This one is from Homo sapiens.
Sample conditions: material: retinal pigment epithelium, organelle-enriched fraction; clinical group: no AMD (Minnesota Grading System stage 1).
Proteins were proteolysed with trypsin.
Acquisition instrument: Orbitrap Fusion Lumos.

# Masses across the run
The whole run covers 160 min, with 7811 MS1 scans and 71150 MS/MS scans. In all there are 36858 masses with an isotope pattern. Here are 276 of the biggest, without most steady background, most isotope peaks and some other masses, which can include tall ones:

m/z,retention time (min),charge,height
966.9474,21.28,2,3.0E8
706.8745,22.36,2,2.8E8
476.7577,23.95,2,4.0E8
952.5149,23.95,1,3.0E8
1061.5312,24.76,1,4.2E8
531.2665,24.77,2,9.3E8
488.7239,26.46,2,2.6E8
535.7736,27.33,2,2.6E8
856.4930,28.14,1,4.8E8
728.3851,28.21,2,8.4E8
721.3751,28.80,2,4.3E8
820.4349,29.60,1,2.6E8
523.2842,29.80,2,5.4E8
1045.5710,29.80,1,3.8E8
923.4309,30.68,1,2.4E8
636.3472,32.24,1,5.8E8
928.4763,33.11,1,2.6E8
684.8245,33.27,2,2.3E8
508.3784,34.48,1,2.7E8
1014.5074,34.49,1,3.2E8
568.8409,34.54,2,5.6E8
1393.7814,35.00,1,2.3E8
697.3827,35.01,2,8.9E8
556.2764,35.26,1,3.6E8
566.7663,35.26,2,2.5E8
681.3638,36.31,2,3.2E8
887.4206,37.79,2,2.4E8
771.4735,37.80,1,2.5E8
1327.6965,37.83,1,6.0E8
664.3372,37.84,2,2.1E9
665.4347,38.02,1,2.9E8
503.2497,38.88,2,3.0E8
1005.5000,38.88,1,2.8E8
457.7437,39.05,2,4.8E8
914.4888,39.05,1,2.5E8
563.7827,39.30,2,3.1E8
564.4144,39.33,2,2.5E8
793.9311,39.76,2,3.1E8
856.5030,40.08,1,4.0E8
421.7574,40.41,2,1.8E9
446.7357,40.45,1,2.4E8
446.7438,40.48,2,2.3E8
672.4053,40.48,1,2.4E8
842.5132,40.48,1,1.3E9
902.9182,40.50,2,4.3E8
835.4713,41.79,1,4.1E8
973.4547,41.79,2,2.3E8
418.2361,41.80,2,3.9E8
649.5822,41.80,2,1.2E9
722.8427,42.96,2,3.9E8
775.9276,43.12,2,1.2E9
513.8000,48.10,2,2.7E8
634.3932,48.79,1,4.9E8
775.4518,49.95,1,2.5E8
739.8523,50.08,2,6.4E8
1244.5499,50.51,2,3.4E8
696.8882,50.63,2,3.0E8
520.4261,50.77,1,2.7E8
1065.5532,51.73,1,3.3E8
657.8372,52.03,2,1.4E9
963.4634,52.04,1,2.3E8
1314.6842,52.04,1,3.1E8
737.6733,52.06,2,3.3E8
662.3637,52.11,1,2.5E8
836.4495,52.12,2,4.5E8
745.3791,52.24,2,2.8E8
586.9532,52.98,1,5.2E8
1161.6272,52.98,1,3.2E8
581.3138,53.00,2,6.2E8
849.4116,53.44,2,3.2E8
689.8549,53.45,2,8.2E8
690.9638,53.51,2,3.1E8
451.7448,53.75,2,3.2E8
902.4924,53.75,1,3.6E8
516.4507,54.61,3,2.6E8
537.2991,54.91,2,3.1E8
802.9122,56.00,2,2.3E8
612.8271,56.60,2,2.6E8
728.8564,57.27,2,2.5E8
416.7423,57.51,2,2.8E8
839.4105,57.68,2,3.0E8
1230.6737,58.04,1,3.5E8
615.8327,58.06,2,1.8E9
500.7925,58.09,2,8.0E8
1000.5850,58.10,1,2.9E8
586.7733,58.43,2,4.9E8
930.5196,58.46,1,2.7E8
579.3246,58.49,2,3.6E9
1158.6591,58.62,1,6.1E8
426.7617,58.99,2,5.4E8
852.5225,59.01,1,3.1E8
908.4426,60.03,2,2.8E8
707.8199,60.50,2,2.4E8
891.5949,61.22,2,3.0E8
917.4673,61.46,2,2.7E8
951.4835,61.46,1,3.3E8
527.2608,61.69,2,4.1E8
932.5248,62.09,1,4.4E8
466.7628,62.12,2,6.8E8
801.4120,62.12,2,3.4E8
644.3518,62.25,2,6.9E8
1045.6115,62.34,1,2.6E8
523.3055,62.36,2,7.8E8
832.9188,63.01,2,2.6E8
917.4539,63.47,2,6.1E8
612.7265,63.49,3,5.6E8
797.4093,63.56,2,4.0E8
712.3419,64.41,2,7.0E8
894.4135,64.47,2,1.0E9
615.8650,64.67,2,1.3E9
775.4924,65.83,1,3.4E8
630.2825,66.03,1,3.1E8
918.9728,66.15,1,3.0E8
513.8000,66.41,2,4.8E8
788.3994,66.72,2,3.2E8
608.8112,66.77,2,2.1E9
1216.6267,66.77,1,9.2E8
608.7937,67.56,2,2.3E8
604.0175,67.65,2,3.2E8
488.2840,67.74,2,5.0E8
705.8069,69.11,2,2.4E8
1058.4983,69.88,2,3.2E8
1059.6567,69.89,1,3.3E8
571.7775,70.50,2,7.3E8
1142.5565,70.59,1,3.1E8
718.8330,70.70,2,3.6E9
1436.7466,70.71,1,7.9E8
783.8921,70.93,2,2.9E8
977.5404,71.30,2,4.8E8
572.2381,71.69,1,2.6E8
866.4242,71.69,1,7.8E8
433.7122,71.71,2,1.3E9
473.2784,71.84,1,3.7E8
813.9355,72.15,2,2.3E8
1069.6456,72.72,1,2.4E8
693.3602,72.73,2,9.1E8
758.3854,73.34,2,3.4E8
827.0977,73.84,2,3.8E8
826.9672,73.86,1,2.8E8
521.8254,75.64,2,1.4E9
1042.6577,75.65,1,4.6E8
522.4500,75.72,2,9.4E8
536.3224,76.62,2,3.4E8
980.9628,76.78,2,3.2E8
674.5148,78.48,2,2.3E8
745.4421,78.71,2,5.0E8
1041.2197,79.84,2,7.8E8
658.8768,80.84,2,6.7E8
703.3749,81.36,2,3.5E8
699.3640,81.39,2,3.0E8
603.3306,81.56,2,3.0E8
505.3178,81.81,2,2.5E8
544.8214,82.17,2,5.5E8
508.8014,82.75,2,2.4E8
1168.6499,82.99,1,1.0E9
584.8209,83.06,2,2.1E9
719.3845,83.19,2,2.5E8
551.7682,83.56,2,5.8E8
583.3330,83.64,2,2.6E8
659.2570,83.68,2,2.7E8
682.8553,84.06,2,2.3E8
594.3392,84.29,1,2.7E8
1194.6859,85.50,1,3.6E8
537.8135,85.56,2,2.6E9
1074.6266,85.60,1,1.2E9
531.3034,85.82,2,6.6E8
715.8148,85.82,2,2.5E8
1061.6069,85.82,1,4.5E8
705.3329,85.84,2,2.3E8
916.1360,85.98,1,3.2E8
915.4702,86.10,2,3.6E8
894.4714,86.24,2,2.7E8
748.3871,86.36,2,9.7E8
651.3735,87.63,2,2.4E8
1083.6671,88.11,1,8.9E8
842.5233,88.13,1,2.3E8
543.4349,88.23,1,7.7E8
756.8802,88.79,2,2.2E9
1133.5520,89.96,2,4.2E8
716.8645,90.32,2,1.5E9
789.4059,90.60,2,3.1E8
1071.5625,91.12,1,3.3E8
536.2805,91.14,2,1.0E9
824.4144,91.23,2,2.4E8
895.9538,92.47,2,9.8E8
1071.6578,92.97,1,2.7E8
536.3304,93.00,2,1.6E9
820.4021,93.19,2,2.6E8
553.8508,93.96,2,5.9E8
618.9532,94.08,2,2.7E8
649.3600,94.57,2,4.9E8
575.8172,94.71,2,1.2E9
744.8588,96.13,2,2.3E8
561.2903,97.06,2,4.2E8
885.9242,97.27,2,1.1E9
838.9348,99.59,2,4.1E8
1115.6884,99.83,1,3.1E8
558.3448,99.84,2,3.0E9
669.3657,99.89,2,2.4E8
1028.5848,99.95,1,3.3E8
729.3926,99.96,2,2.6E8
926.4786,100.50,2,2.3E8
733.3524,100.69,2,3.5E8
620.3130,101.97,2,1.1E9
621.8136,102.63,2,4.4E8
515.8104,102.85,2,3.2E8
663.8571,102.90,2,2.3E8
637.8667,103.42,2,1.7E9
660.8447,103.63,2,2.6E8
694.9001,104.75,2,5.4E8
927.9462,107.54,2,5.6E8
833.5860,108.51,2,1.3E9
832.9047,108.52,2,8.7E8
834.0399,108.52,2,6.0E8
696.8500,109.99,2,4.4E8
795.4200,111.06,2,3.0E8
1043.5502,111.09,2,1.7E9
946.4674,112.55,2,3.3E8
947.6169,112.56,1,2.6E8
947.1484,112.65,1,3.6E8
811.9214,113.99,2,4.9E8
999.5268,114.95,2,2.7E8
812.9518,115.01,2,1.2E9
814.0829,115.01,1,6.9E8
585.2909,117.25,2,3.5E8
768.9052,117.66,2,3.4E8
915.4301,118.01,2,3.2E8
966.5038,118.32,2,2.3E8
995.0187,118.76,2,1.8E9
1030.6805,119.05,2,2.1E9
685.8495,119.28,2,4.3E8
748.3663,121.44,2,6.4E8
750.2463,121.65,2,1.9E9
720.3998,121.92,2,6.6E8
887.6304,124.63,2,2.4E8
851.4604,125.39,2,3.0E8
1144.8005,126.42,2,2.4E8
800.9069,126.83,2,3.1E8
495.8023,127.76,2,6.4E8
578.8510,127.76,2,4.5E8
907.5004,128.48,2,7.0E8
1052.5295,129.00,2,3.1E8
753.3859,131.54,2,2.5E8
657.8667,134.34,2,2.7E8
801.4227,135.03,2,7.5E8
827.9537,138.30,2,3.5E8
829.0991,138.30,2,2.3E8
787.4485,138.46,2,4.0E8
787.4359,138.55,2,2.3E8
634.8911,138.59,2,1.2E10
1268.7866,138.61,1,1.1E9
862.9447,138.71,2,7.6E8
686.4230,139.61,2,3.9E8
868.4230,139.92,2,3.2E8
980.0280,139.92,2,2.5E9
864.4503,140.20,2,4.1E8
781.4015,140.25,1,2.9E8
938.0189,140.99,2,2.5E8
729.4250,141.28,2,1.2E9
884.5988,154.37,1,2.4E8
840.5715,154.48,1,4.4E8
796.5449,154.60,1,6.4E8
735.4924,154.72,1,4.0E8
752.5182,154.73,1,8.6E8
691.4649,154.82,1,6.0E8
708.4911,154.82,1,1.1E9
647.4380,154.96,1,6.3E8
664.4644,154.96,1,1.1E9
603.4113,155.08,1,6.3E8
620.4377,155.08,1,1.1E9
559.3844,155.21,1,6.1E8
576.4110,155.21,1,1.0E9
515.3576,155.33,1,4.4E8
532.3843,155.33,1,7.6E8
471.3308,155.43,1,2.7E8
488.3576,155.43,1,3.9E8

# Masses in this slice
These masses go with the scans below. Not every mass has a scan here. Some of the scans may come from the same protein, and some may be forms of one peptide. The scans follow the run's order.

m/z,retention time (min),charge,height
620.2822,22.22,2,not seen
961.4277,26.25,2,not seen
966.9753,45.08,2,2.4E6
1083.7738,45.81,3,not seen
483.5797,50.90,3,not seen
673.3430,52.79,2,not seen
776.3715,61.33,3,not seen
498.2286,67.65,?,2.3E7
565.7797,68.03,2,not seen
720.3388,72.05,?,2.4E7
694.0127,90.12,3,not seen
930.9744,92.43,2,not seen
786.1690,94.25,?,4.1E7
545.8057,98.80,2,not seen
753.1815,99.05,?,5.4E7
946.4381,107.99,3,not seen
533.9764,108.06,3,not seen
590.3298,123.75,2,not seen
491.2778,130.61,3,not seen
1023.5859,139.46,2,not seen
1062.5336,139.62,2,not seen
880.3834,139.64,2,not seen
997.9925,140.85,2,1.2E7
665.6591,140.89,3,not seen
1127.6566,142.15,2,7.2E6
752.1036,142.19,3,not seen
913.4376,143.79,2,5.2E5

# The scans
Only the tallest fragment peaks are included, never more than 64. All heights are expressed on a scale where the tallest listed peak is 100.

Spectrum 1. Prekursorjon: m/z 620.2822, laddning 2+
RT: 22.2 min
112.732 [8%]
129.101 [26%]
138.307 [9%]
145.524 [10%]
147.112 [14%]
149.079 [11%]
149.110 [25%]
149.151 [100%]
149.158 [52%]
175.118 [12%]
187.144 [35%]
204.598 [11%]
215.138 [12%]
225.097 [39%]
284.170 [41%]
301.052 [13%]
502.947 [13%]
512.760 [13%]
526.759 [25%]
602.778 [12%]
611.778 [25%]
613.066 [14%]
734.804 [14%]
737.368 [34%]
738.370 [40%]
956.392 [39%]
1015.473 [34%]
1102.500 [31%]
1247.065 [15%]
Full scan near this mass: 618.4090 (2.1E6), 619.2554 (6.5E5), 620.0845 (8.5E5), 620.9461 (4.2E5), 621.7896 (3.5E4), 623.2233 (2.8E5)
Candidate: HSSSLDDVDHK
Conf.: 85%
Close rivals: none
Source protein: Stromal interaction molecule 1 (STIM1, Q13586)
Labelled peaks:
* 129.101 = y1-H2O+
* 147.112 = y1+
* 225.097 = b2+
* 284.170 = y2+
* 956.392 = b9+
* 1015.473 = y9+
* 1102.500 = y10+

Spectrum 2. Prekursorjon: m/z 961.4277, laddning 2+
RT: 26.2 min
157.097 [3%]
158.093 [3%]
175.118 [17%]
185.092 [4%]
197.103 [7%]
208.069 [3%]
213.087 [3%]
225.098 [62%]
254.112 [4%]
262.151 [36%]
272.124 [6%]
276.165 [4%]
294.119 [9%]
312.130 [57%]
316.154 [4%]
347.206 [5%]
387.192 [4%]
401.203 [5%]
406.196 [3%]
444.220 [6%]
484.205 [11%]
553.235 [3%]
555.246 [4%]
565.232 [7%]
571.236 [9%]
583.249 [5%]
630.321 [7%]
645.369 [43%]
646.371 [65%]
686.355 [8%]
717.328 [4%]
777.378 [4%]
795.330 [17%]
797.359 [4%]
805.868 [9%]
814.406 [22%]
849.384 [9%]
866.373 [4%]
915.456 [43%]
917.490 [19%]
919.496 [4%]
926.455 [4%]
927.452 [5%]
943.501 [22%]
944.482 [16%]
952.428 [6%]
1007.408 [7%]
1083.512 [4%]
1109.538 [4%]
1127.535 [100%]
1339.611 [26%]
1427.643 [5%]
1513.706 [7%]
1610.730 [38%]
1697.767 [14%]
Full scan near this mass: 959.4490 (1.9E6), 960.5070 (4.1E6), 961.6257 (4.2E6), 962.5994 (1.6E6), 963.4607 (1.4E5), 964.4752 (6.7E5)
Candidate: SHSPSSPDPDTPSPVGDSR
Conf.: 99%
Close rivals: none
Source protein: Stromal interaction molecule 1 (STIM1, Q13586)
Labelled peaks:
* 157.097 = internal-VG
* 158.093 = y1-NH3+
* 175.118 = y1+
* 185.092 = internal-SP
* 197.103 = a2+
* 213.087 = internal-PD
* 225.098 = b2+
* 254.112 = internal-SPS-H2O
* 262.151 = y2+
* 272.124 = internal-SPS
* 294.119 = b3-H2O+
* 312.130 = b3+
* 484.205 = internal-PSSPD
* 565.232 = b6-H2O+
* 583.249 = b6+
* 630.321 = y6+
* 795.330 = b8+
* 797.359 = y16-NH3++
* 805.868 = y16++
* 814.406 = y8+
* 849.384 = y17++
* 915.456 = y9+
* 952.428 = precursor-H2O++
* 1007.408 = b10+
* 1127.535 = y11+
* 1339.611 = y13+
* 1610.730 = y16+
* 1697.767 = y17+

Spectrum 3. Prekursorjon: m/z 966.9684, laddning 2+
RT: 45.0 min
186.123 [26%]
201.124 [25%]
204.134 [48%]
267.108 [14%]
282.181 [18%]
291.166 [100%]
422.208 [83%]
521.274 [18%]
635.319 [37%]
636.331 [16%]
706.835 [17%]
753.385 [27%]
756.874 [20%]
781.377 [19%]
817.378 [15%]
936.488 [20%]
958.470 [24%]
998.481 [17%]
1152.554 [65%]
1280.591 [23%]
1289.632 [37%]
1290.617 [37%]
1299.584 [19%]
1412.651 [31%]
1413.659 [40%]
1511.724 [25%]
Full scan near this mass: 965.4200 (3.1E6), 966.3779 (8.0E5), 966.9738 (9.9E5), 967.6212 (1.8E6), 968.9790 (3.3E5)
Candidate: ISVTNEHSESTLNVMSGK
Conf.: 99%
Close rivals: none
Source protein: Phosphatidylinositol 4-kinase alpha (PI4KA, P42356)
Labelled peaks:
* 186.123 = y2-H2O+
* 201.124 = b2+
* 204.134 = y2+
* 267.108 = internal-EH
* 282.181 = b3-H2O+
* 291.166 = y3+
* 422.208 = y4+
* 521.274 = y5+
* 635.319 = y6+
* 706.835 = b13++
* 753.385 = a7+
* 781.377 = b7+
* 817.378 = y15++
* 936.488 = y9+
* 958.470 = precursor-NH3++
* 1152.554 = y11+
* 1280.591 = b12-H2O+
* 1289.632 = y12+
* 1412.651 = b13+
* 1413.659 = b13+ iso1
* 1511.724 = b14+

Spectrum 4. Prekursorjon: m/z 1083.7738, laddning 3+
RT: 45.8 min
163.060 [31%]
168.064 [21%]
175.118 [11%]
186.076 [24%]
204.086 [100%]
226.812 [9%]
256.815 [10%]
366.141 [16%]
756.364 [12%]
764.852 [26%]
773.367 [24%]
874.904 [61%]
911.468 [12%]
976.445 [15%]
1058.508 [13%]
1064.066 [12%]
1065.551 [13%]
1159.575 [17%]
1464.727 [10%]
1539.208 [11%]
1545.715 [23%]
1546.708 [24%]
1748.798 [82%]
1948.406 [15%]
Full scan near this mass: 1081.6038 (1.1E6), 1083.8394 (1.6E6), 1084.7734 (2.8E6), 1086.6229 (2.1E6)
Candidate: NAN(HexNAc2Hex8)STFEELEHVR selected as M+1
Conf.: 90%
Close rivals: none
Source protein: Retinal-specific phospholipid-transporting ATPase ABCA4 (ABCA4, P78363)
Labelled peaks:
* 168.064 = HexNAc-2H2O oxonium
* 175.118 = y1+
* 186.076 = HexNAc-H2O oxonium
* 204.086 = HexNAc oxonium
* 366.141 = HexHexNAc oxonium
* 773.367 = Y0++
* 874.904 = Y1++
* 911.468 = y7+
* 976.445 = Y2++
* 1058.508 = y8+
* 1159.575 = y9+
* 1545.715 = Y0+
* 1546.708 = Y0+ iso1
* 1748.798 = Y1+

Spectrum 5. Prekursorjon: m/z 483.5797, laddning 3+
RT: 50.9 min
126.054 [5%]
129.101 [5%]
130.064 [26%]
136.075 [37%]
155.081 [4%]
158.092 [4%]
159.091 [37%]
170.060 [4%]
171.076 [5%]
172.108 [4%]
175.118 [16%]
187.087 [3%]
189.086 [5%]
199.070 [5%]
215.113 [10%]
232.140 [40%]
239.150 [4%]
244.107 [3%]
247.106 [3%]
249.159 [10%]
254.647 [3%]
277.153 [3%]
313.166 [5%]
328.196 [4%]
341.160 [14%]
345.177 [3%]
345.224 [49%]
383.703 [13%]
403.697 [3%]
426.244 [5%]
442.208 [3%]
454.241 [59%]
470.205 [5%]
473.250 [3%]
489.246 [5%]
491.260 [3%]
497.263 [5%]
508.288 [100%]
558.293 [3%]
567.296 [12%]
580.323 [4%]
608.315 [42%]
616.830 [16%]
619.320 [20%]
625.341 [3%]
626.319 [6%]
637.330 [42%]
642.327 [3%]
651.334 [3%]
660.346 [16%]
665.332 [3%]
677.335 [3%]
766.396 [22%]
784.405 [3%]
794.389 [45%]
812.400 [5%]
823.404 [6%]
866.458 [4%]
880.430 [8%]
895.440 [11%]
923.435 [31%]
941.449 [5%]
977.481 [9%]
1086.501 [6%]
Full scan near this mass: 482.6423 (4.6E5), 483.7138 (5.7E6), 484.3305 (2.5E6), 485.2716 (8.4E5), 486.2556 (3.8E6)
Candidate: ESVRPGWEYIGR
Conf.: 99%
Close rivals: none
Source protein: Protein-cysteine N-palmitoyltransferase HHAT-like protein (HHATL, Q9HCP6)
Labelled peaks:
* 136.075 = imm(Y)
* 155.081 = internal-PG
* 158.092 = y1-NH3+
* 159.091 = imm(W)
* 175.118 = y1+
* 189.086 = a2+
* 199.070 = b2-H2O+
* 215.113 = y2-NH3+
* 232.140 = y2+
* 244.107 = internal-GW
* 249.159 = internal-YI-CO
* 254.647 = y4++
* 277.153 = internal-YI
* 328.196 = y3-NH3+
* 341.160 = internal-PGW
* 345.224 = y3+
* 403.697 = y6-NH3++
* 454.241 = b4-H2O+
* 470.205 = internal-PGWE
* 489.246 = y8++
* 491.260 = y4-NH3+
* 497.263 = internal-RPGW
* 508.288 = y4+
* 558.293 = y9-H2O++
* 567.296 = y9++
* 608.315 = b6-H2O+
* 616.830 = y10++
* 619.320 = y5-H2O+
* 626.319 = b6+
* 637.330 = y5+
* 651.334 = y11-H2O++
* 660.346 = y11++
* 784.405 = a7+
* 794.389 = b7-H2O+
* 812.400 = b7+
* 823.404 = y6+
* 880.430 = y7+
* 923.435 = b8-H2O+
* 941.449 = b8+
* 977.481 = y8+
* 1086.501 = b9-H2O+

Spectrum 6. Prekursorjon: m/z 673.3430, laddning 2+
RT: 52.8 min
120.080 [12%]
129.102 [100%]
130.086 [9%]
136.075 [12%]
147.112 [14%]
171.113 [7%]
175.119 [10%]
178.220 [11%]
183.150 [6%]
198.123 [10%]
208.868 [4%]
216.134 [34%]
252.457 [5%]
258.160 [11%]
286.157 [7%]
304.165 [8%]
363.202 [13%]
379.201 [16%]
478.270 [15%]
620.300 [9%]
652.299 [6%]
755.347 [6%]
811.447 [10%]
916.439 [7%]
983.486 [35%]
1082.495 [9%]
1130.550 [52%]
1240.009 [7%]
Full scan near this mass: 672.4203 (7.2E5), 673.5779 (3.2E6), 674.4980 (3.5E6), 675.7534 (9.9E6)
Candidate: SKFGDGYIVTMK
Conf.: 99%
Close rivals: none
Source protein: Retinal-specific phospholipid-transporting ATPase ABCA4 (ABCA4, P78363)
Labelled peaks:
* 120.080 = imm(F)
* 129.102 = y1-H2O+
* 130.086 = y1-NH3+
* 136.075 = imm(Y)
* 147.112 = y1+
* 198.123 = b2-H2O+
* 216.134 = b2+
* 363.202 = b3+
* 379.201 = y3+
* 478.270 = y4+
* 811.447 = y7+
* 983.486 = y9+
* 1130.550 = y10+

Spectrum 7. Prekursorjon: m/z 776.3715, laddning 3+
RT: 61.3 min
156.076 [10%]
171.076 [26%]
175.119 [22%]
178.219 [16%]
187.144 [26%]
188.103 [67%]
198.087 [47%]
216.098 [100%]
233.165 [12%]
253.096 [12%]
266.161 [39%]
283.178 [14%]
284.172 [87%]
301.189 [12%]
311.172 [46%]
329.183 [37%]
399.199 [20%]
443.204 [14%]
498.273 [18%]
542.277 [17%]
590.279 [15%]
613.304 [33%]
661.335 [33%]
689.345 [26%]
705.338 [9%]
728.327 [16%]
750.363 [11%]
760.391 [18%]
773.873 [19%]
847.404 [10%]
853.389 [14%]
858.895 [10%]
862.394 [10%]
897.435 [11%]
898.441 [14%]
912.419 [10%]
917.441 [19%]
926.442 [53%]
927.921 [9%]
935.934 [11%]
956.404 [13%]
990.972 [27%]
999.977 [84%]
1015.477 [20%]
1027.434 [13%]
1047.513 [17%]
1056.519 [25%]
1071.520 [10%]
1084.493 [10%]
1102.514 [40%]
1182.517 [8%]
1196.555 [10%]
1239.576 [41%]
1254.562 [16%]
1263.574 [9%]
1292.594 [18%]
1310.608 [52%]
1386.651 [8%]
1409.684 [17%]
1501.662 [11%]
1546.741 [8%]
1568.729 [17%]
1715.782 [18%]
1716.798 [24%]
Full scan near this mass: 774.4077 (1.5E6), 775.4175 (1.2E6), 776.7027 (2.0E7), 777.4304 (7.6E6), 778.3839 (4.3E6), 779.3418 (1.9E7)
Compared with scan 1, the neutral mass is about 1087.54 Da heavier. The peaks in common include that scan's y2+, y9+ and y10+.
Candidate: NTLFGTFHVAHSSSLDDVDHK
Conf.: 99%
Close rivals: none
Source protein: Stromal interaction molecule 1 (STIM1, Q13586)
Labelled peaks:
* 188.103 = a2+
* 198.087 = b2-H2O+
* 216.098 = b2+
* 253.096 = internal-DH
* 266.161 = y2-H2O+
* 284.172 = y2+
* 301.189 = a3+
* 311.172 = b3-H2O+
* 329.183 = b3+
* 399.199 = y3+
* 443.204 = internal-GTFH
* 498.273 = y4+
* 613.304 = y5+
* 705.338 = y13++
* 728.327 = y6+
* 773.873 = y14++
* 847.404 = y15++
* 917.441 = y17-H2O++
* 926.442 = y17++
* 990.972 = y18-H2O++
* 999.977 = y18++
* 1015.477 = y9+
* 1047.513 = y19-H2O++
* 1056.519 = y19++
* 1071.520 = b10-NH3+
* 1084.493 = y10-H2O+
* 1102.514 = y10+
* 1239.576 = y11+
* 1292.594 = y12-H2O+
* 1310.608 = y12+
* 1409.684 = y13+
* 1546.741 = y14+

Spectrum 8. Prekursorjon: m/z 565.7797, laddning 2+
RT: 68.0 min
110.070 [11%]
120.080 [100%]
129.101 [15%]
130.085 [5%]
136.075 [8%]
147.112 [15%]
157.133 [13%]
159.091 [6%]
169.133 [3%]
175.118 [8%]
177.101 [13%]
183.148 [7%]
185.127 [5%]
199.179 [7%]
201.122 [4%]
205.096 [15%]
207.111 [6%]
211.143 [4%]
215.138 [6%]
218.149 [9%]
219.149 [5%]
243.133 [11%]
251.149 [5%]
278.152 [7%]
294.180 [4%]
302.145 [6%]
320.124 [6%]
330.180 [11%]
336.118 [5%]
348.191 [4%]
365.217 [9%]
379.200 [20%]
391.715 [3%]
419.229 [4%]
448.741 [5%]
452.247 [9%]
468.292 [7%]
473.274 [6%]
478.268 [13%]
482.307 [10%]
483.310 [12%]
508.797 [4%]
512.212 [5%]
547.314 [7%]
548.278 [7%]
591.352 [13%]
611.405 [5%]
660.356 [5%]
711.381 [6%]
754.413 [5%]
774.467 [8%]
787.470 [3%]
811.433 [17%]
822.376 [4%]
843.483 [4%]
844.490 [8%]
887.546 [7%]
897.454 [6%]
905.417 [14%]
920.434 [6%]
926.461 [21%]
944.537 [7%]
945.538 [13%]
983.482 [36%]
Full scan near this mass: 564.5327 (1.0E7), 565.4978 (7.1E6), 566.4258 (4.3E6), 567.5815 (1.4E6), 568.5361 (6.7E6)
Compared with scan 6, the neutral mass is about 215.13 Da lighter. Recurring here: scan 6's y1+, y3+, y4+, y7+ and y9+.
Candidate: FGDGYIVTMK
Conf.: 99%
Close rivals: none
Source protein: Retinal-specific phospholipid-transporting ATPase ABCA4 (ABCA4, P78363)
Labelled peaks:
* 120.080 = imm(F)
* 129.101 = y1-H2O+
* 130.085 = y1-NH3+
* 136.075 = imm(Y)
* 147.112 = y1+
* 177.101 = a2+
* 201.122 = internal-VT
* 205.096 = b2+
* 278.152 = y2+
* 320.124 = b3+
* 336.118 = internal-DGY
* 379.200 = y3+
* 478.268 = y4+
* 591.352 = y5+
* 754.413 = y6+
* 811.433 = y7+
* 926.461 = y8+
* 983.482 = y9+

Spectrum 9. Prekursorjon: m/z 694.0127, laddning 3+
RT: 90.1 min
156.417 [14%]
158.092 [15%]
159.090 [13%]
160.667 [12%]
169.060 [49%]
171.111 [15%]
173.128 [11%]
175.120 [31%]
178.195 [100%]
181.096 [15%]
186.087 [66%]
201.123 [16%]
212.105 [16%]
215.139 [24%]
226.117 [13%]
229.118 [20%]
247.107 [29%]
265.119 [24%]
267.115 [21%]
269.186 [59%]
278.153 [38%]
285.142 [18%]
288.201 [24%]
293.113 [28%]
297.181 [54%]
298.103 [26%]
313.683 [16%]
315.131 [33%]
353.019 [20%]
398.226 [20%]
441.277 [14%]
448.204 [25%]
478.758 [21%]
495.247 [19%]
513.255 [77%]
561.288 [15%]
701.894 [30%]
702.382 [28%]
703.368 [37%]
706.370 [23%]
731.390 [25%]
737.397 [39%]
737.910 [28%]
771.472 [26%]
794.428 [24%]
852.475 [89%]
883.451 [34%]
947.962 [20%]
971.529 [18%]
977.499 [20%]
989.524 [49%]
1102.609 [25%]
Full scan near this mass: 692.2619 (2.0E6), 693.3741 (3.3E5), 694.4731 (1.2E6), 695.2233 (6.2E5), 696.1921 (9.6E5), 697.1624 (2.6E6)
Candidate: GQEYEAGGSVIHPLNLHMK
Conf.: 90%
Close rivals: none
Source protein: Prenylcysteine oxidase 1 (PCYOX1, Q9UHG3)
Labelled peaks:
* 158.092 = a2+
* 169.060 = b2-NH3+
* 186.087 = b2+
* 278.153 = y2+
* 298.103 = b3-NH3+
* 315.131 = b3+
* 701.894 = y13++
* 706.370 = internal-PLNLHM
* 737.397 = y14++
* 852.475 = y7+
* 883.451 = y16++
* 947.962 = y17++
* 989.524 = y8+
* 1102.609 = y9+

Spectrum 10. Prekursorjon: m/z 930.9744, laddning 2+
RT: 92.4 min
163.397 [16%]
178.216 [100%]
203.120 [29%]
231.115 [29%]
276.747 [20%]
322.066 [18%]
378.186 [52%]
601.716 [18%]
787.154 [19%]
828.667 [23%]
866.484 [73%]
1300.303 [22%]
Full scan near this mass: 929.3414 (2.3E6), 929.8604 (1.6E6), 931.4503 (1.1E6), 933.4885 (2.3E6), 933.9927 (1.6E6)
Candidate: MVFFVQNEPPHQIFK
Conf.: 60%
Close rivals: none
Source protein: Dyslexia-associated protein KIAA0319-like protein (KIAA0319L, Q8IZA0), if the peptide is right
Labelled peaks:
* 203.120 = a2+
* 231.115 = b2+
* 378.186 = b3+
* 866.484 = y7+

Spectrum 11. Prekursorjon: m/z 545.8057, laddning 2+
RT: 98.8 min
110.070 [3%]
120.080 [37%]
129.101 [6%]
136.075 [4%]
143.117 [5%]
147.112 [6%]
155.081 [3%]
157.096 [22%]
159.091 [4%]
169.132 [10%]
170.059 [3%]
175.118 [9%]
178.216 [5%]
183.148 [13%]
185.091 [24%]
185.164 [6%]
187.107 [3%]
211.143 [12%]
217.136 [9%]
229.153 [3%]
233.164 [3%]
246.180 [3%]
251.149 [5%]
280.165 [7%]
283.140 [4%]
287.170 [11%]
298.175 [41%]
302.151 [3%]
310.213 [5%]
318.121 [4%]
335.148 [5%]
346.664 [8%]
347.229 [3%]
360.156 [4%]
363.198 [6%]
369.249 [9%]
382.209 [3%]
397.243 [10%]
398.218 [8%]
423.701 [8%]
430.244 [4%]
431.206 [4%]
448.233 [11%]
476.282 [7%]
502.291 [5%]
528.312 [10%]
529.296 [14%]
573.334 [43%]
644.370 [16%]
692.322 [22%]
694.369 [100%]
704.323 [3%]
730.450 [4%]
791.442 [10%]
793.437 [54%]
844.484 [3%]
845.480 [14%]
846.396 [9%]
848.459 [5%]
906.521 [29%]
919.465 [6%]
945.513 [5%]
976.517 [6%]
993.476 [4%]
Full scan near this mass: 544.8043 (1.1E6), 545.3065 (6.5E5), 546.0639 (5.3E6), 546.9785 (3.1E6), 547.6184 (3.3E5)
Candidate: SPLVFVLC(cam)R
Conf.: 99%
Close rivals: none
Source protein: Uncharacterized protein C2orf72 (C2orf72, A6NCS6)
Labelled peaks:
* 120.080 = imm(F)
* 157.096 = a2+
* 175.118 = y1+
* 183.148 = internal-PL-CO
* 185.091 = b2+
* 211.143 = internal-PL
* 280.165 = b3-H2O+
* 298.175 = b3+
* 310.213 = internal-PLV
* 318.121 = y2-NH3+
* 335.148 = y2+
* 369.249 = a4+
* 397.243 = b4+
* 431.206 = y3-NH3+
* 448.233 = y3+
* 502.291 = y8++
* 694.369 = y5+
* 793.437 = y6+
* 906.521 = y7+

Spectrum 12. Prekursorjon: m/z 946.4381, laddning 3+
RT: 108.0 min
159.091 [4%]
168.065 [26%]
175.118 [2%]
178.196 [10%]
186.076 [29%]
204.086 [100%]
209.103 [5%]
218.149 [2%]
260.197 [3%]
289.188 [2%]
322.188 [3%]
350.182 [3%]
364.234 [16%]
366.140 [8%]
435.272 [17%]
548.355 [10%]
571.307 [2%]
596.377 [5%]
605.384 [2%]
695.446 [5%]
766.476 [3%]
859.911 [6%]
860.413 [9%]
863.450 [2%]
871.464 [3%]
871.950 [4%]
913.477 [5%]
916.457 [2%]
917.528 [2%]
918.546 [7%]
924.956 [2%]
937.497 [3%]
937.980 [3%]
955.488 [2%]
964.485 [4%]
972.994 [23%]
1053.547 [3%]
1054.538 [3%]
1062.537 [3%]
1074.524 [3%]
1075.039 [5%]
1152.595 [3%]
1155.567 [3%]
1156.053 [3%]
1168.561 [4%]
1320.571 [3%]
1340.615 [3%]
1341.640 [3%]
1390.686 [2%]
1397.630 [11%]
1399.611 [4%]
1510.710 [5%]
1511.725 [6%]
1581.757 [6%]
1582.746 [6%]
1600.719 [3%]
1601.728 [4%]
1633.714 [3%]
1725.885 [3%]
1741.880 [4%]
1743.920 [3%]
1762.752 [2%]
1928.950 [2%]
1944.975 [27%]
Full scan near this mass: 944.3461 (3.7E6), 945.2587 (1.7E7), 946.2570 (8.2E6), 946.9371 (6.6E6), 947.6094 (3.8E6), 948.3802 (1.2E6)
Candidate: LLHALGGDDFLGMLN(HexNAc3Hex3)R
Conf.: 90%
Close rivals: none
Source protein: Prenylcysteine oxidase 1 (PCYOX1, Q9UHG3)
Labelled peaks:
* 168.065 = HexNAc-2H2O oxonium
* 175.118 = y1+
* 186.076 = HexNAc-H2O oxonium
* 204.086 = HexNAc oxonium
* 209.103 = internal-HA
* 322.188 = internal-LHA
* 364.234 = b3+
* 366.140 = HexHexNAc oxonium
* 435.272 = b4+
* 548.355 = b5+
* 605.384 = b6+
* 871.464 = Y0++
* 972.994 = Y1++
* 1074.524 = Y2++
* 1152.595 = b11+
* 1155.567 = Y3++
* 1741.880 = Y0+
* 1944.975 = Y1+

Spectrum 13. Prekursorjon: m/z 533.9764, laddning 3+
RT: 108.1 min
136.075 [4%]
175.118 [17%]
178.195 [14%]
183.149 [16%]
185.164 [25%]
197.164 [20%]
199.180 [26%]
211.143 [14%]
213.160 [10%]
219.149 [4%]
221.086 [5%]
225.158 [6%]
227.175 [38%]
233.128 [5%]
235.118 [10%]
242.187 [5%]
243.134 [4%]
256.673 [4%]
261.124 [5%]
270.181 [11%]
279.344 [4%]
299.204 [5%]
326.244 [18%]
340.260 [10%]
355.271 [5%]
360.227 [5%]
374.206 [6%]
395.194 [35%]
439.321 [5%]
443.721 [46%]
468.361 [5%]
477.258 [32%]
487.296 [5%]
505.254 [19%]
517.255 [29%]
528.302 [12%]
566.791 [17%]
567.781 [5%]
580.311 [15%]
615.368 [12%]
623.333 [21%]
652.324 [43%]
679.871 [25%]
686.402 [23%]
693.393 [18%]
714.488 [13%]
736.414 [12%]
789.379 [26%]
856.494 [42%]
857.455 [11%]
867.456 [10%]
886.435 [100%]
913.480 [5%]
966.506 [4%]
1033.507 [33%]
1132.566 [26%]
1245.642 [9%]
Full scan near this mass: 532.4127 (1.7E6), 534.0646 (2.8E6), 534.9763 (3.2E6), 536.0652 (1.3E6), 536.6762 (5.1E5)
Candidate: KLLIVFPHFC(cam)LGR
Conf.: 99%
Close rivals: none
Source protein: Retinal-specific phospholipid-transporting ATPase ABCA4 (ABCA4, P78363)
Labelled peaks:
* 175.118 = y1+
* 185.164 = internal-IV-CO
* 199.180 = internal-LL-CO
* 213.160 = internal-IV
* 225.158 = b2-NH3+
* 227.175 = internal-LL
* 235.118 = internal-PH
* 242.187 = b2+
* 326.244 = internal-LIV
* 340.260 = internal-LLI
* 355.271 = b3+
* 360.227 = internal-IVF
* 395.194 = y6++
* 443.721 = y7++
* 468.361 = b4+
* 505.254 = y4+
* 517.255 = y8++
* 528.302 = precursor-NH3+++
* 566.791 = y9++
* 623.333 = y10++
* 652.324 = y5+
* 679.871 = y11++
* 714.488 = b6+
* 736.414 = y12++
* 789.379 = y6+
* 886.435 = y7+
* 1033.507 = y8+
* 1132.566 = y9+
* 1245.642 = y10+

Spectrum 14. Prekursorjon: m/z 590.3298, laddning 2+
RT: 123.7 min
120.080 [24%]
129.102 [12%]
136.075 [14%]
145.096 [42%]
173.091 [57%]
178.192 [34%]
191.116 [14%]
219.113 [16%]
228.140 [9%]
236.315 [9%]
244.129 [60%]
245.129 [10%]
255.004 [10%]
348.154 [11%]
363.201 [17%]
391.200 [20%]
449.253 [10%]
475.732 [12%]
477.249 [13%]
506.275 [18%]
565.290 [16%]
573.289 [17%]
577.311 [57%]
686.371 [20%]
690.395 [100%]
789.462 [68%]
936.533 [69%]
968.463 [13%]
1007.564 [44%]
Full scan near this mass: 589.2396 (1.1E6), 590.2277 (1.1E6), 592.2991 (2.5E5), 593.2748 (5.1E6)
Candidate: TAAFVLAMLSR
Conf.: 99%
Close rivals: none
Source protein: ATP-dependent RNA helicase DDX19A (DDX19A, Q9NUU7) (or a close relative)
Labelled peaks:
* 120.080 = imm(F)
* 145.096 = a2+
* 173.091 = b2+
* 191.116 = internal-AF-CO
* 219.113 = internal-AF
* 244.129 = b3+
* 245.129 = internal-ML
* 363.201 = a4+
* 391.200 = b4+
* 506.275 = y4+
* 577.311 = y5+
* 690.395 = y6+
* 789.462 = y7+
* 936.533 = y8+
* 1007.564 = y9+

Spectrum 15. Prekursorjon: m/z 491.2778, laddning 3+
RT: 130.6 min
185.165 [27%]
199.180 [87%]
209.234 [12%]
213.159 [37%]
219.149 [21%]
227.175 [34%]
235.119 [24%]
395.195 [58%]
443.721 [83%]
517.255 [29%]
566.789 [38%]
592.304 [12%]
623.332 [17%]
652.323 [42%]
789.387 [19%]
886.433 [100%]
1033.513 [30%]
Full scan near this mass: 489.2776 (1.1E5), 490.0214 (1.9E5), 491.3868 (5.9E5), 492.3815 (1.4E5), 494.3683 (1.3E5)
Compared with scan 13, the neutral mass is about 128.10 Da lighter. Shared peaks include that scan's y6+, y6++, y7+, y7++, y8+, y8++, y9++ and y10++. Shifted by that mass: that scan's b3+ to 227.175 (b2+ here).
Candidate: LLIVFPHFC(cam)LGR
Conf.: 99%
Close rivals: none
Source protein: Retinal-specific phospholipid-transporting ATPase ABCA4 (ABCA4, P78363)
Labelled peaks:
* 185.165 = internal-IV-CO
* 199.180 = a2+
* 213.159 = internal-IV
* 227.175 = b2+
* 235.119 = internal-PH
* 395.195 = y6++
* 443.721 = y7++
* 517.255 = y8++
* 566.789 = y9++
* 623.332 = y10++
* 652.323 = y5+
* 789.387 = y6+
* 886.433 = y7+
* 1033.513 = y8+

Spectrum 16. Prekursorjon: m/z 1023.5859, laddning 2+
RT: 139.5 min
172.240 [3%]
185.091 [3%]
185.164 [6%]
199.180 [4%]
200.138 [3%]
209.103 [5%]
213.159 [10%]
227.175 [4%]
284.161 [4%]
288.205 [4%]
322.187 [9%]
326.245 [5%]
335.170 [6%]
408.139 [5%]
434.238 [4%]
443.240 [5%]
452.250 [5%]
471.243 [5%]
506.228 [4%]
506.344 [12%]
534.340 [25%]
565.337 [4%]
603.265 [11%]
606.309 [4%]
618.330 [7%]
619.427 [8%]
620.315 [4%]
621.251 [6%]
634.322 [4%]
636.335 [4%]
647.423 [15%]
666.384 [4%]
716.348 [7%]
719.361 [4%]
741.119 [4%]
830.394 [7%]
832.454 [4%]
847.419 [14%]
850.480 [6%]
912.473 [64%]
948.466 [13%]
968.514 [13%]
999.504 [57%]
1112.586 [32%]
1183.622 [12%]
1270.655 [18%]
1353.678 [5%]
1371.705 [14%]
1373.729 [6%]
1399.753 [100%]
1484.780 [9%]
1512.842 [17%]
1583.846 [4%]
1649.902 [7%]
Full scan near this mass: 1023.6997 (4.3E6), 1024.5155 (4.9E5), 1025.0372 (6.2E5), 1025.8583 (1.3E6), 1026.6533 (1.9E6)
Candidate: VIIAHLPLLIC(cam)C(cam)LQGLGR
Conf.: 90%
Close rivals: none
Source protein: Phosphatidylinositol 4-kinase alpha (PI4KA, P42356)
Labelled peaks:
* 185.164 = a2+
* 213.159 = b2+
* 322.187 = internal-IAH
* 326.245 = b3+
* 506.344 = a5+
* 534.340 = b5+
* 619.427 = a6+
* 647.423 = b6+
* 1399.753 = y12+
* 1512.842 = y13+
* 1649.902 = y14+

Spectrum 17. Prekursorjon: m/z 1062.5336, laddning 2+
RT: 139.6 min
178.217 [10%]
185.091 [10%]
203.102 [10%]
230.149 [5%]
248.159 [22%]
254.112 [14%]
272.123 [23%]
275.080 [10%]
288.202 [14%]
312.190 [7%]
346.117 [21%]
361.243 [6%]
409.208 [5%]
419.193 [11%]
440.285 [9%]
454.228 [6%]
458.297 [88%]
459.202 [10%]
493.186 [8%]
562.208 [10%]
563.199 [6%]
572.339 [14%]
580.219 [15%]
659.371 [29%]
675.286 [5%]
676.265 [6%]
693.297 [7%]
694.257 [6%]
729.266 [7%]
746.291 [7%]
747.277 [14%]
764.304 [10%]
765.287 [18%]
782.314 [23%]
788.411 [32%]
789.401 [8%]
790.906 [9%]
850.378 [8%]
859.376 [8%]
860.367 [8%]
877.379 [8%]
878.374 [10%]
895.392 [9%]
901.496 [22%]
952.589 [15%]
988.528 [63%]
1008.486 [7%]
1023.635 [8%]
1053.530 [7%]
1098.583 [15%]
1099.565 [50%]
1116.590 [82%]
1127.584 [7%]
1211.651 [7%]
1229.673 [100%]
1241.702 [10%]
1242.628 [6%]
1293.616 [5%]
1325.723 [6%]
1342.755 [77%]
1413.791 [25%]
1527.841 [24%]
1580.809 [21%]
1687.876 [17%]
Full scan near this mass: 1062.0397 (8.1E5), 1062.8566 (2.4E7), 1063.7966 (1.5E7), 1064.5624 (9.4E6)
Candidate: TTSFC(cam)NALIQSLESNPLTK
Conf.: 99%
Close rivals: none
Source protein: Retinal-specific phospholipid-transporting ATPase ABCA4 (ABCA4, P78363)
Labelled peaks:
* 185.091 = b2-H2O+
* 203.102 = b2+
* 230.149 = y2-H2O+
* 248.159 = y2+
* 272.123 = b3-H2O+
* 275.080 = internal-C(cam)N
* 312.190 = internal-PLT
* 346.117 = internal-C(cam)NA
* 361.243 = y3+
* 419.193 = b4-H2O+
* 440.285 = y4-H2O+
* 458.297 = y4+
* 459.202 = internal-C(cam)NAL
* 493.186 = internal-FC(cam)NA
* 572.339 = y5+
* 659.371 = y6+
* 694.257 = b6-NH3+
* 764.304 = b7-H2O+
* 765.287 = b7-NH3+
* 782.314 = b7+
* 788.411 = y7+
* 877.379 = b8-H2O+
* 878.374 = b8-NH3+
* 895.392 = b8+
* 901.496 = y8+
* 988.528 = y9+
* 1008.486 = b9+
* 1053.530 = precursor-H2O++
* 1098.583 = y10-H2O+
* 1099.565 = y10-NH3+
* 1116.590 = y10+
* 1211.651 = y11-H2O+
* 1229.673 = y11+
* 1325.723 = y12-NH3+
* 1342.755 = y12+
* 1413.791 = y13+
* 1527.841 = y14+
* 1687.876 = y15+

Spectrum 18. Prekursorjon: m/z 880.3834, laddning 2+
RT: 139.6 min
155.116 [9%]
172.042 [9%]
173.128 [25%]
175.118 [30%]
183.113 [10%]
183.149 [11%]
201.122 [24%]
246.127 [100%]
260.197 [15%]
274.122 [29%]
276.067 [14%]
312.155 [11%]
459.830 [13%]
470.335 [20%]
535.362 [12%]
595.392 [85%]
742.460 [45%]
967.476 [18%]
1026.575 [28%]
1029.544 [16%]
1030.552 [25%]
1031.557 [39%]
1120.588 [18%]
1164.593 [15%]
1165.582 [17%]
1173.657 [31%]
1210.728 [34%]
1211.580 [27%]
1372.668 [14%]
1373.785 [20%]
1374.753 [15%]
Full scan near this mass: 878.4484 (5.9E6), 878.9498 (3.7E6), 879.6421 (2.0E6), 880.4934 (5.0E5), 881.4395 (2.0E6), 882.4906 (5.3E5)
Candidate: C(cam)IC(cam)DPFWMENFIK
Conf.: 90%
Close rivals: none
Source protein: Dyslexia-associated protein KIAA0319-like protein (KIAA0319L, Q8IZA0)
Labelled peaks:
* 246.127 = a2+
* 260.197 = y2+
* 274.122 = b2+
* 967.476 = y7+
* 1211.580 = y9+

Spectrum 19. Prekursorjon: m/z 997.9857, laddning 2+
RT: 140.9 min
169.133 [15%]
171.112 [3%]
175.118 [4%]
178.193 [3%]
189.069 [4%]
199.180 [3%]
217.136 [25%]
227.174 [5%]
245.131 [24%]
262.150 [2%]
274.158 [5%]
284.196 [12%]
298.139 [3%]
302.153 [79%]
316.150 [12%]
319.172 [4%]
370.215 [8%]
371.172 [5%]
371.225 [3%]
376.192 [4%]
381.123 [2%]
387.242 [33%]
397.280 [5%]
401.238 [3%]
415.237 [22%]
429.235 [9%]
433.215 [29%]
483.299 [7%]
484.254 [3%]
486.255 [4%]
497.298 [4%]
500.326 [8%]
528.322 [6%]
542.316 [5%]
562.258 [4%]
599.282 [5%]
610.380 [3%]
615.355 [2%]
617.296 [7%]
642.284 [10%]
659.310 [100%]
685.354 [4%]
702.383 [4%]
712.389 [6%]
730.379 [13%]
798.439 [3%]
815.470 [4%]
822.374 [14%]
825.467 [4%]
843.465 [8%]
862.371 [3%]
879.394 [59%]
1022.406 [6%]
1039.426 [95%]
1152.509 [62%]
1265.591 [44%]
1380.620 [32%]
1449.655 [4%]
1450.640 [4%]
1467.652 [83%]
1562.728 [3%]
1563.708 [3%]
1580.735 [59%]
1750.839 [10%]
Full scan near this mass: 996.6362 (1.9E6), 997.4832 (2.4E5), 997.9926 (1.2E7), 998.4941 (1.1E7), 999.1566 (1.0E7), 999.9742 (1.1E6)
Candidate: LMGILSDLLC(cam)GYPEGGGSR
Conf.: 99%
Close rivals: none
Source protein: Retinal-specific phospholipid-transporting ATPase ABCA4 (ABCA4, P78363)
Labelled peaks:
* 171.112 = internal-GI
* 175.118 = y1+
* 189.069 = internal-MG
* 199.180 = internal-IL-CO
* 217.136 = a2+
* 227.174 = internal-IL
* 245.131 = b2+
* 262.150 = y2+
* 274.158 = a3+
* 284.196 = internal-GIL
* 298.139 = internal-LSD-H2O
* 302.153 = b3+
* 316.150 = internal-LSD
* 319.172 = y3+
* 376.192 = y4+
* 381.123 = internal-C(cam)GY
* 387.242 = a4+
* 415.237 = b4+
* 429.235 = internal-ILSD
* 433.215 = y5+
* 500.326 = a5+
* 528.322 = b5+
* 562.258 = y6+
* 615.355 = b6+
* 642.284 = y7-NH3+
* 659.310 = y7+
* 702.383 = a7+
* 730.379 = b7+
* 815.470 = a8+
* 822.374 = y8+
* 843.465 = b8+
* 862.371 = y9-NH3+
* 879.394 = y9+
* 1022.406 = y10-NH3+
* 1039.426 = y10+
* 1152.509 = y11+
* 1265.591 = y12+
* 1380.620 = y13+
* 1449.655 = y14-H2O+
* 1467.652 = y14+
* 1562.728 = y15-H2O+
* 1563.708 = y15-NH3+
* 1580.735 = y15+
* 1750.839 = y17+

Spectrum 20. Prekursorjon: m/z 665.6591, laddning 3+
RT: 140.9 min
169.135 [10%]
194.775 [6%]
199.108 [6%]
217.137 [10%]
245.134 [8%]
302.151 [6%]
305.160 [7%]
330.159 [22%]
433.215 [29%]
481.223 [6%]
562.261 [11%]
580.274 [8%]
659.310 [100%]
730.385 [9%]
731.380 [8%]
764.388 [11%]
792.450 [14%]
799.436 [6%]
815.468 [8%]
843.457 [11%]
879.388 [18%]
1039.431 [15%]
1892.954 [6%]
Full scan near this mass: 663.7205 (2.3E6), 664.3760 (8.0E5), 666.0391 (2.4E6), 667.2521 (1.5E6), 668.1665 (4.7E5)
The same neutral mass as scan 19, in a different charge state and at about the same time. The peaks in common include scan 19's b3+, b7+, b8+, y5+, y6+, y7+, y9+ and y10+.
Candidate: LMGILSDLLC(cam)GYPEGGGSR
Conf.: 99%
Close rivals: none
Source protein: Retinal-specific phospholipid-transporting ATPase ABCA4 (ABCA4, P78363)
Labelled peaks:
* 217.137 = a2+
* 245.134 = b2+
* 302.151 = b3+
* 330.159 = y7++
* 433.215 = y5+
* 562.261 = y6+
* 659.310 = y7+
* 730.385 = b7+
* 815.468 = a8+
* 843.457 = b8+
* 879.388 = y9+
* 1039.431 = y10+

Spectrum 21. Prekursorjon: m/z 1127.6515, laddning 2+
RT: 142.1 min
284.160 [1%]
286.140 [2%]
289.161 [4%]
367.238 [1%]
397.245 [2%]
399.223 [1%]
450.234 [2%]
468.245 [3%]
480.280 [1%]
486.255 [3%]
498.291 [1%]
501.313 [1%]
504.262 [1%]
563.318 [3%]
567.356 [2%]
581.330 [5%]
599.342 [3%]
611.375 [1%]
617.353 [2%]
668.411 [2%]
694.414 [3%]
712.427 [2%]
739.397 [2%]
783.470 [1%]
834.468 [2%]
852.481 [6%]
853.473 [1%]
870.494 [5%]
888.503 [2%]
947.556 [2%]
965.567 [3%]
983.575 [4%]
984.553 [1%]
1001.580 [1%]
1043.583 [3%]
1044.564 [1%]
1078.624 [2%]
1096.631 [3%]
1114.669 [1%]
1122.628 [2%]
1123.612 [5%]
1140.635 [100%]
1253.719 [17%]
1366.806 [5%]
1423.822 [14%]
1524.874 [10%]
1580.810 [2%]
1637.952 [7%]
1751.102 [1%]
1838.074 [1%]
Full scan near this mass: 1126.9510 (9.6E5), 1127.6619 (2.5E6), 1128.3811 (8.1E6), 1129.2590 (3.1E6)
Candidate: TTTLSILTGLLPPTSGTVLVGGR
Conf.: 99%
Close rivals: none
Source protein: Retinal-specific phospholipid-transporting ATPase ABCA4 (ABCA4, P78363)
Labelled peaks:
* 286.140 = b3-H2O+
* 289.161 = y3+
* 399.223 = b4-H2O+
* 486.255 = b5-H2O+
* 501.313 = y5+
* 504.262 = b5+
* 599.342 = b6-H2O+
* 617.353 = b6+
* 870.494 = b9-H2O+
* 888.503 = b9+
* 983.575 = b10-H2O+
* 1001.580 = b10+
* 1043.583 = y11+
* 1114.669 = b11+
* 1122.628 = y12-H2O+
* 1123.612 = y12-NH3+
* 1140.635 = y12+
* 1253.719 = y13+
* 1366.806 = y14+
* 1423.822 = y15+
* 1524.874 = y16+
* 1637.952 = y17+
* 1838.074 = y19+

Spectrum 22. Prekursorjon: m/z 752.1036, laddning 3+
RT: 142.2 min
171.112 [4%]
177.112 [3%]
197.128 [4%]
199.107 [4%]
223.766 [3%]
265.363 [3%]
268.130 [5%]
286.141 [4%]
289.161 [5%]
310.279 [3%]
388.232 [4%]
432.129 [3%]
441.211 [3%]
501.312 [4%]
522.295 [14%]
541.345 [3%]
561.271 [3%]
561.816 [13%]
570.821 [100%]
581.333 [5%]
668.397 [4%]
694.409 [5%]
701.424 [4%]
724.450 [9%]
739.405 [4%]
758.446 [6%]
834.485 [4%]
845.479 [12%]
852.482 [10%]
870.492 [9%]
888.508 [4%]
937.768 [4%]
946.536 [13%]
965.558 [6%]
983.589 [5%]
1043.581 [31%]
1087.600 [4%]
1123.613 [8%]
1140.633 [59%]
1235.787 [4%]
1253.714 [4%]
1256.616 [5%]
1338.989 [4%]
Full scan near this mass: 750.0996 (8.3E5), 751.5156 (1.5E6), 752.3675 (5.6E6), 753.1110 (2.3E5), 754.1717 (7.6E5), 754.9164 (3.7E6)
The same neutral mass as scan 21, at another charge and at about the same time. Recurring here: that scan's b9+, y3+, y5+, y11+, y12+ and y13+.
Candidate: TTTLSILTGLLPPTSGTVLVGGR
Conf.: 99%
Close rivals: none
Source protein: Retinal-specific phospholipid-transporting ATPase ABCA4 (ABCA4, P78363)
Labelled peaks:
* 171.112 = internal-GL
* 199.107 = internal-PT
* 286.141 = b3-H2O+
* 289.161 = y3+
* 388.232 = y4+
* 501.312 = y5+
* 522.295 = y11++
* 561.816 = y12-H2O++
* 570.821 = y12++
* 701.424 = y7+
* 758.446 = y8+
* 845.479 = y9+
* 870.492 = b9-H2O+
* 888.508 = b9+
* 946.536 = y10+
* 983.589 = b10-H2O+
* 1043.581 = y11+
* 1123.613 = y12-NH3+
* 1140.633 = y12+
* 1253.714 = y13+

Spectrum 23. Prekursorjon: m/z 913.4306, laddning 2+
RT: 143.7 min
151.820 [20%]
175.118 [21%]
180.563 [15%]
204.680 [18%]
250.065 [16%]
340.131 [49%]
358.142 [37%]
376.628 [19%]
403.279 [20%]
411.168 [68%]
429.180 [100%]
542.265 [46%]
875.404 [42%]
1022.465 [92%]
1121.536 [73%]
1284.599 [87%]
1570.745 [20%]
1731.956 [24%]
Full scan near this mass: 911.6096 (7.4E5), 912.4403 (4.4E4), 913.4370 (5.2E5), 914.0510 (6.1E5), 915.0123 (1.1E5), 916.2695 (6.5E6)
Candidate: C(pyrocam)ITALYVFAETHFDR
Conf.: 70%
Close rivals: none
Source protein: Protein-cysteine N-palmitoyltransferase HHAT-like protein (HHATL, Q9HCP6), if the peptide is right
Labelled peaks:
* 175.118 = y1+
* 340.131 = b3-H2O+
* 358.142 = b3+
* 411.168 = b4-H2O+
* 429.180 = b4+
* 542.265 = b5+
* 875.404 = y7+
* 1022.465 = y8+
* 1121.536 = y9+
* 1284.599 = y10+

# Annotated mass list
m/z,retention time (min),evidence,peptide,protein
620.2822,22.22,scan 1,HSSSLDDVDHK,STIM1
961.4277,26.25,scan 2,SHSPSSPDPDTPSPVGDSR,STIM1
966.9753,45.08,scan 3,ISVTNEHSESTLNVMSGK,PI4KA
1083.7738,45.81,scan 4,NAN(HexNAc2Hex8)STFEELEHVR selected as M+1,ABCA4
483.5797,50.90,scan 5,ESVRPGWEYIGR,HHATL
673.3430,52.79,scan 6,SKFGDGYIVTMK,ABCA4
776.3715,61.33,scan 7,NTLFGTFHVAHSSSLDDVDHK,STIM1
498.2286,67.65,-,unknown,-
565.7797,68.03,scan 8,FGDGYIVTMK,ABCA4
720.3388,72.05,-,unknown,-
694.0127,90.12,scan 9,GQEYEAGGSVIHPLNLHMK,PCYOX1
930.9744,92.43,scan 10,MVFFVQNEPPHQIFK (uncertain),"KIAA0319L, if the peptide is right"
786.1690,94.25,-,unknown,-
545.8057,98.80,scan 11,SPLVFVLC(cam)R,C2orf72
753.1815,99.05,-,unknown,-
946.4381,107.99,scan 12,LLHALGGDDFLGMLN(HexNAc3Hex3)R,PCYOX1
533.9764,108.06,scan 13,KLLIVFPHFC(cam)LGR,ABCA4
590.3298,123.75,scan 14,TAAFVLAMLSR,DDX19A (or a close relative)
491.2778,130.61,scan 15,LLIVFPHFC(cam)LGR,ABCA4
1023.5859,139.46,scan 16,VIIAHLPLLIC(cam)C(cam)LQGLGR,PI4KA
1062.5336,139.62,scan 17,TTSFC(cam)NALIQSLESNPLTK,ABCA4
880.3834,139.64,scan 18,C(cam)IC(cam)DPFWMENFIK,KIAA0319L
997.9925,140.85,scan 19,LMGILSDLLC(cam)GYPEGGGSR,ABCA4
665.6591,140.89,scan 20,LMGILSDLLC(cam)GYPEGGGSR,ABCA4
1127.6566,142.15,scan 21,TTTLSILTGLLPPTSGTVLVGGR,ABCA4
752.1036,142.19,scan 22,TTTLSILTGLLPPTSGTVLVGGR,ABCA4
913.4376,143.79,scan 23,C(pyrocam)ITALYVFAETHFDR (uncertain),"HHATL, if the peptide is right"

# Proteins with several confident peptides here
- Scans 1, 2 and 7: 3 peptides of Stromal interaction molecule 1 (STIM1, Q13586). These scans cover residues 388-408 and 616-634 of its 685 residues.
- Scans 3 and 16: 2 peptides of Phosphatidylinositol 4-kinase alpha (PI4KA, P42356). These scans cover residues 474-491 and 538-555 of its 2102 residues.
- Scans 4, 6, 8, 13, 15, 17, 19, 20, 21 and 22: 8 peptides of Retinal-specific phospholipid-transporting ATPase ABCA4 (ABCA4, P78363). These scans cover residues 315-333, 366-384, 413-425, 970-992, 1831-1843 and 2159-2170 of its 2273 residues.
- Scans 9 and 12: 2 peptides of Prenylcysteine oxidase 1 (PCYOX1, Q9UHG3). These scans cover residues 82-100 and 182-197 of its 505 residues.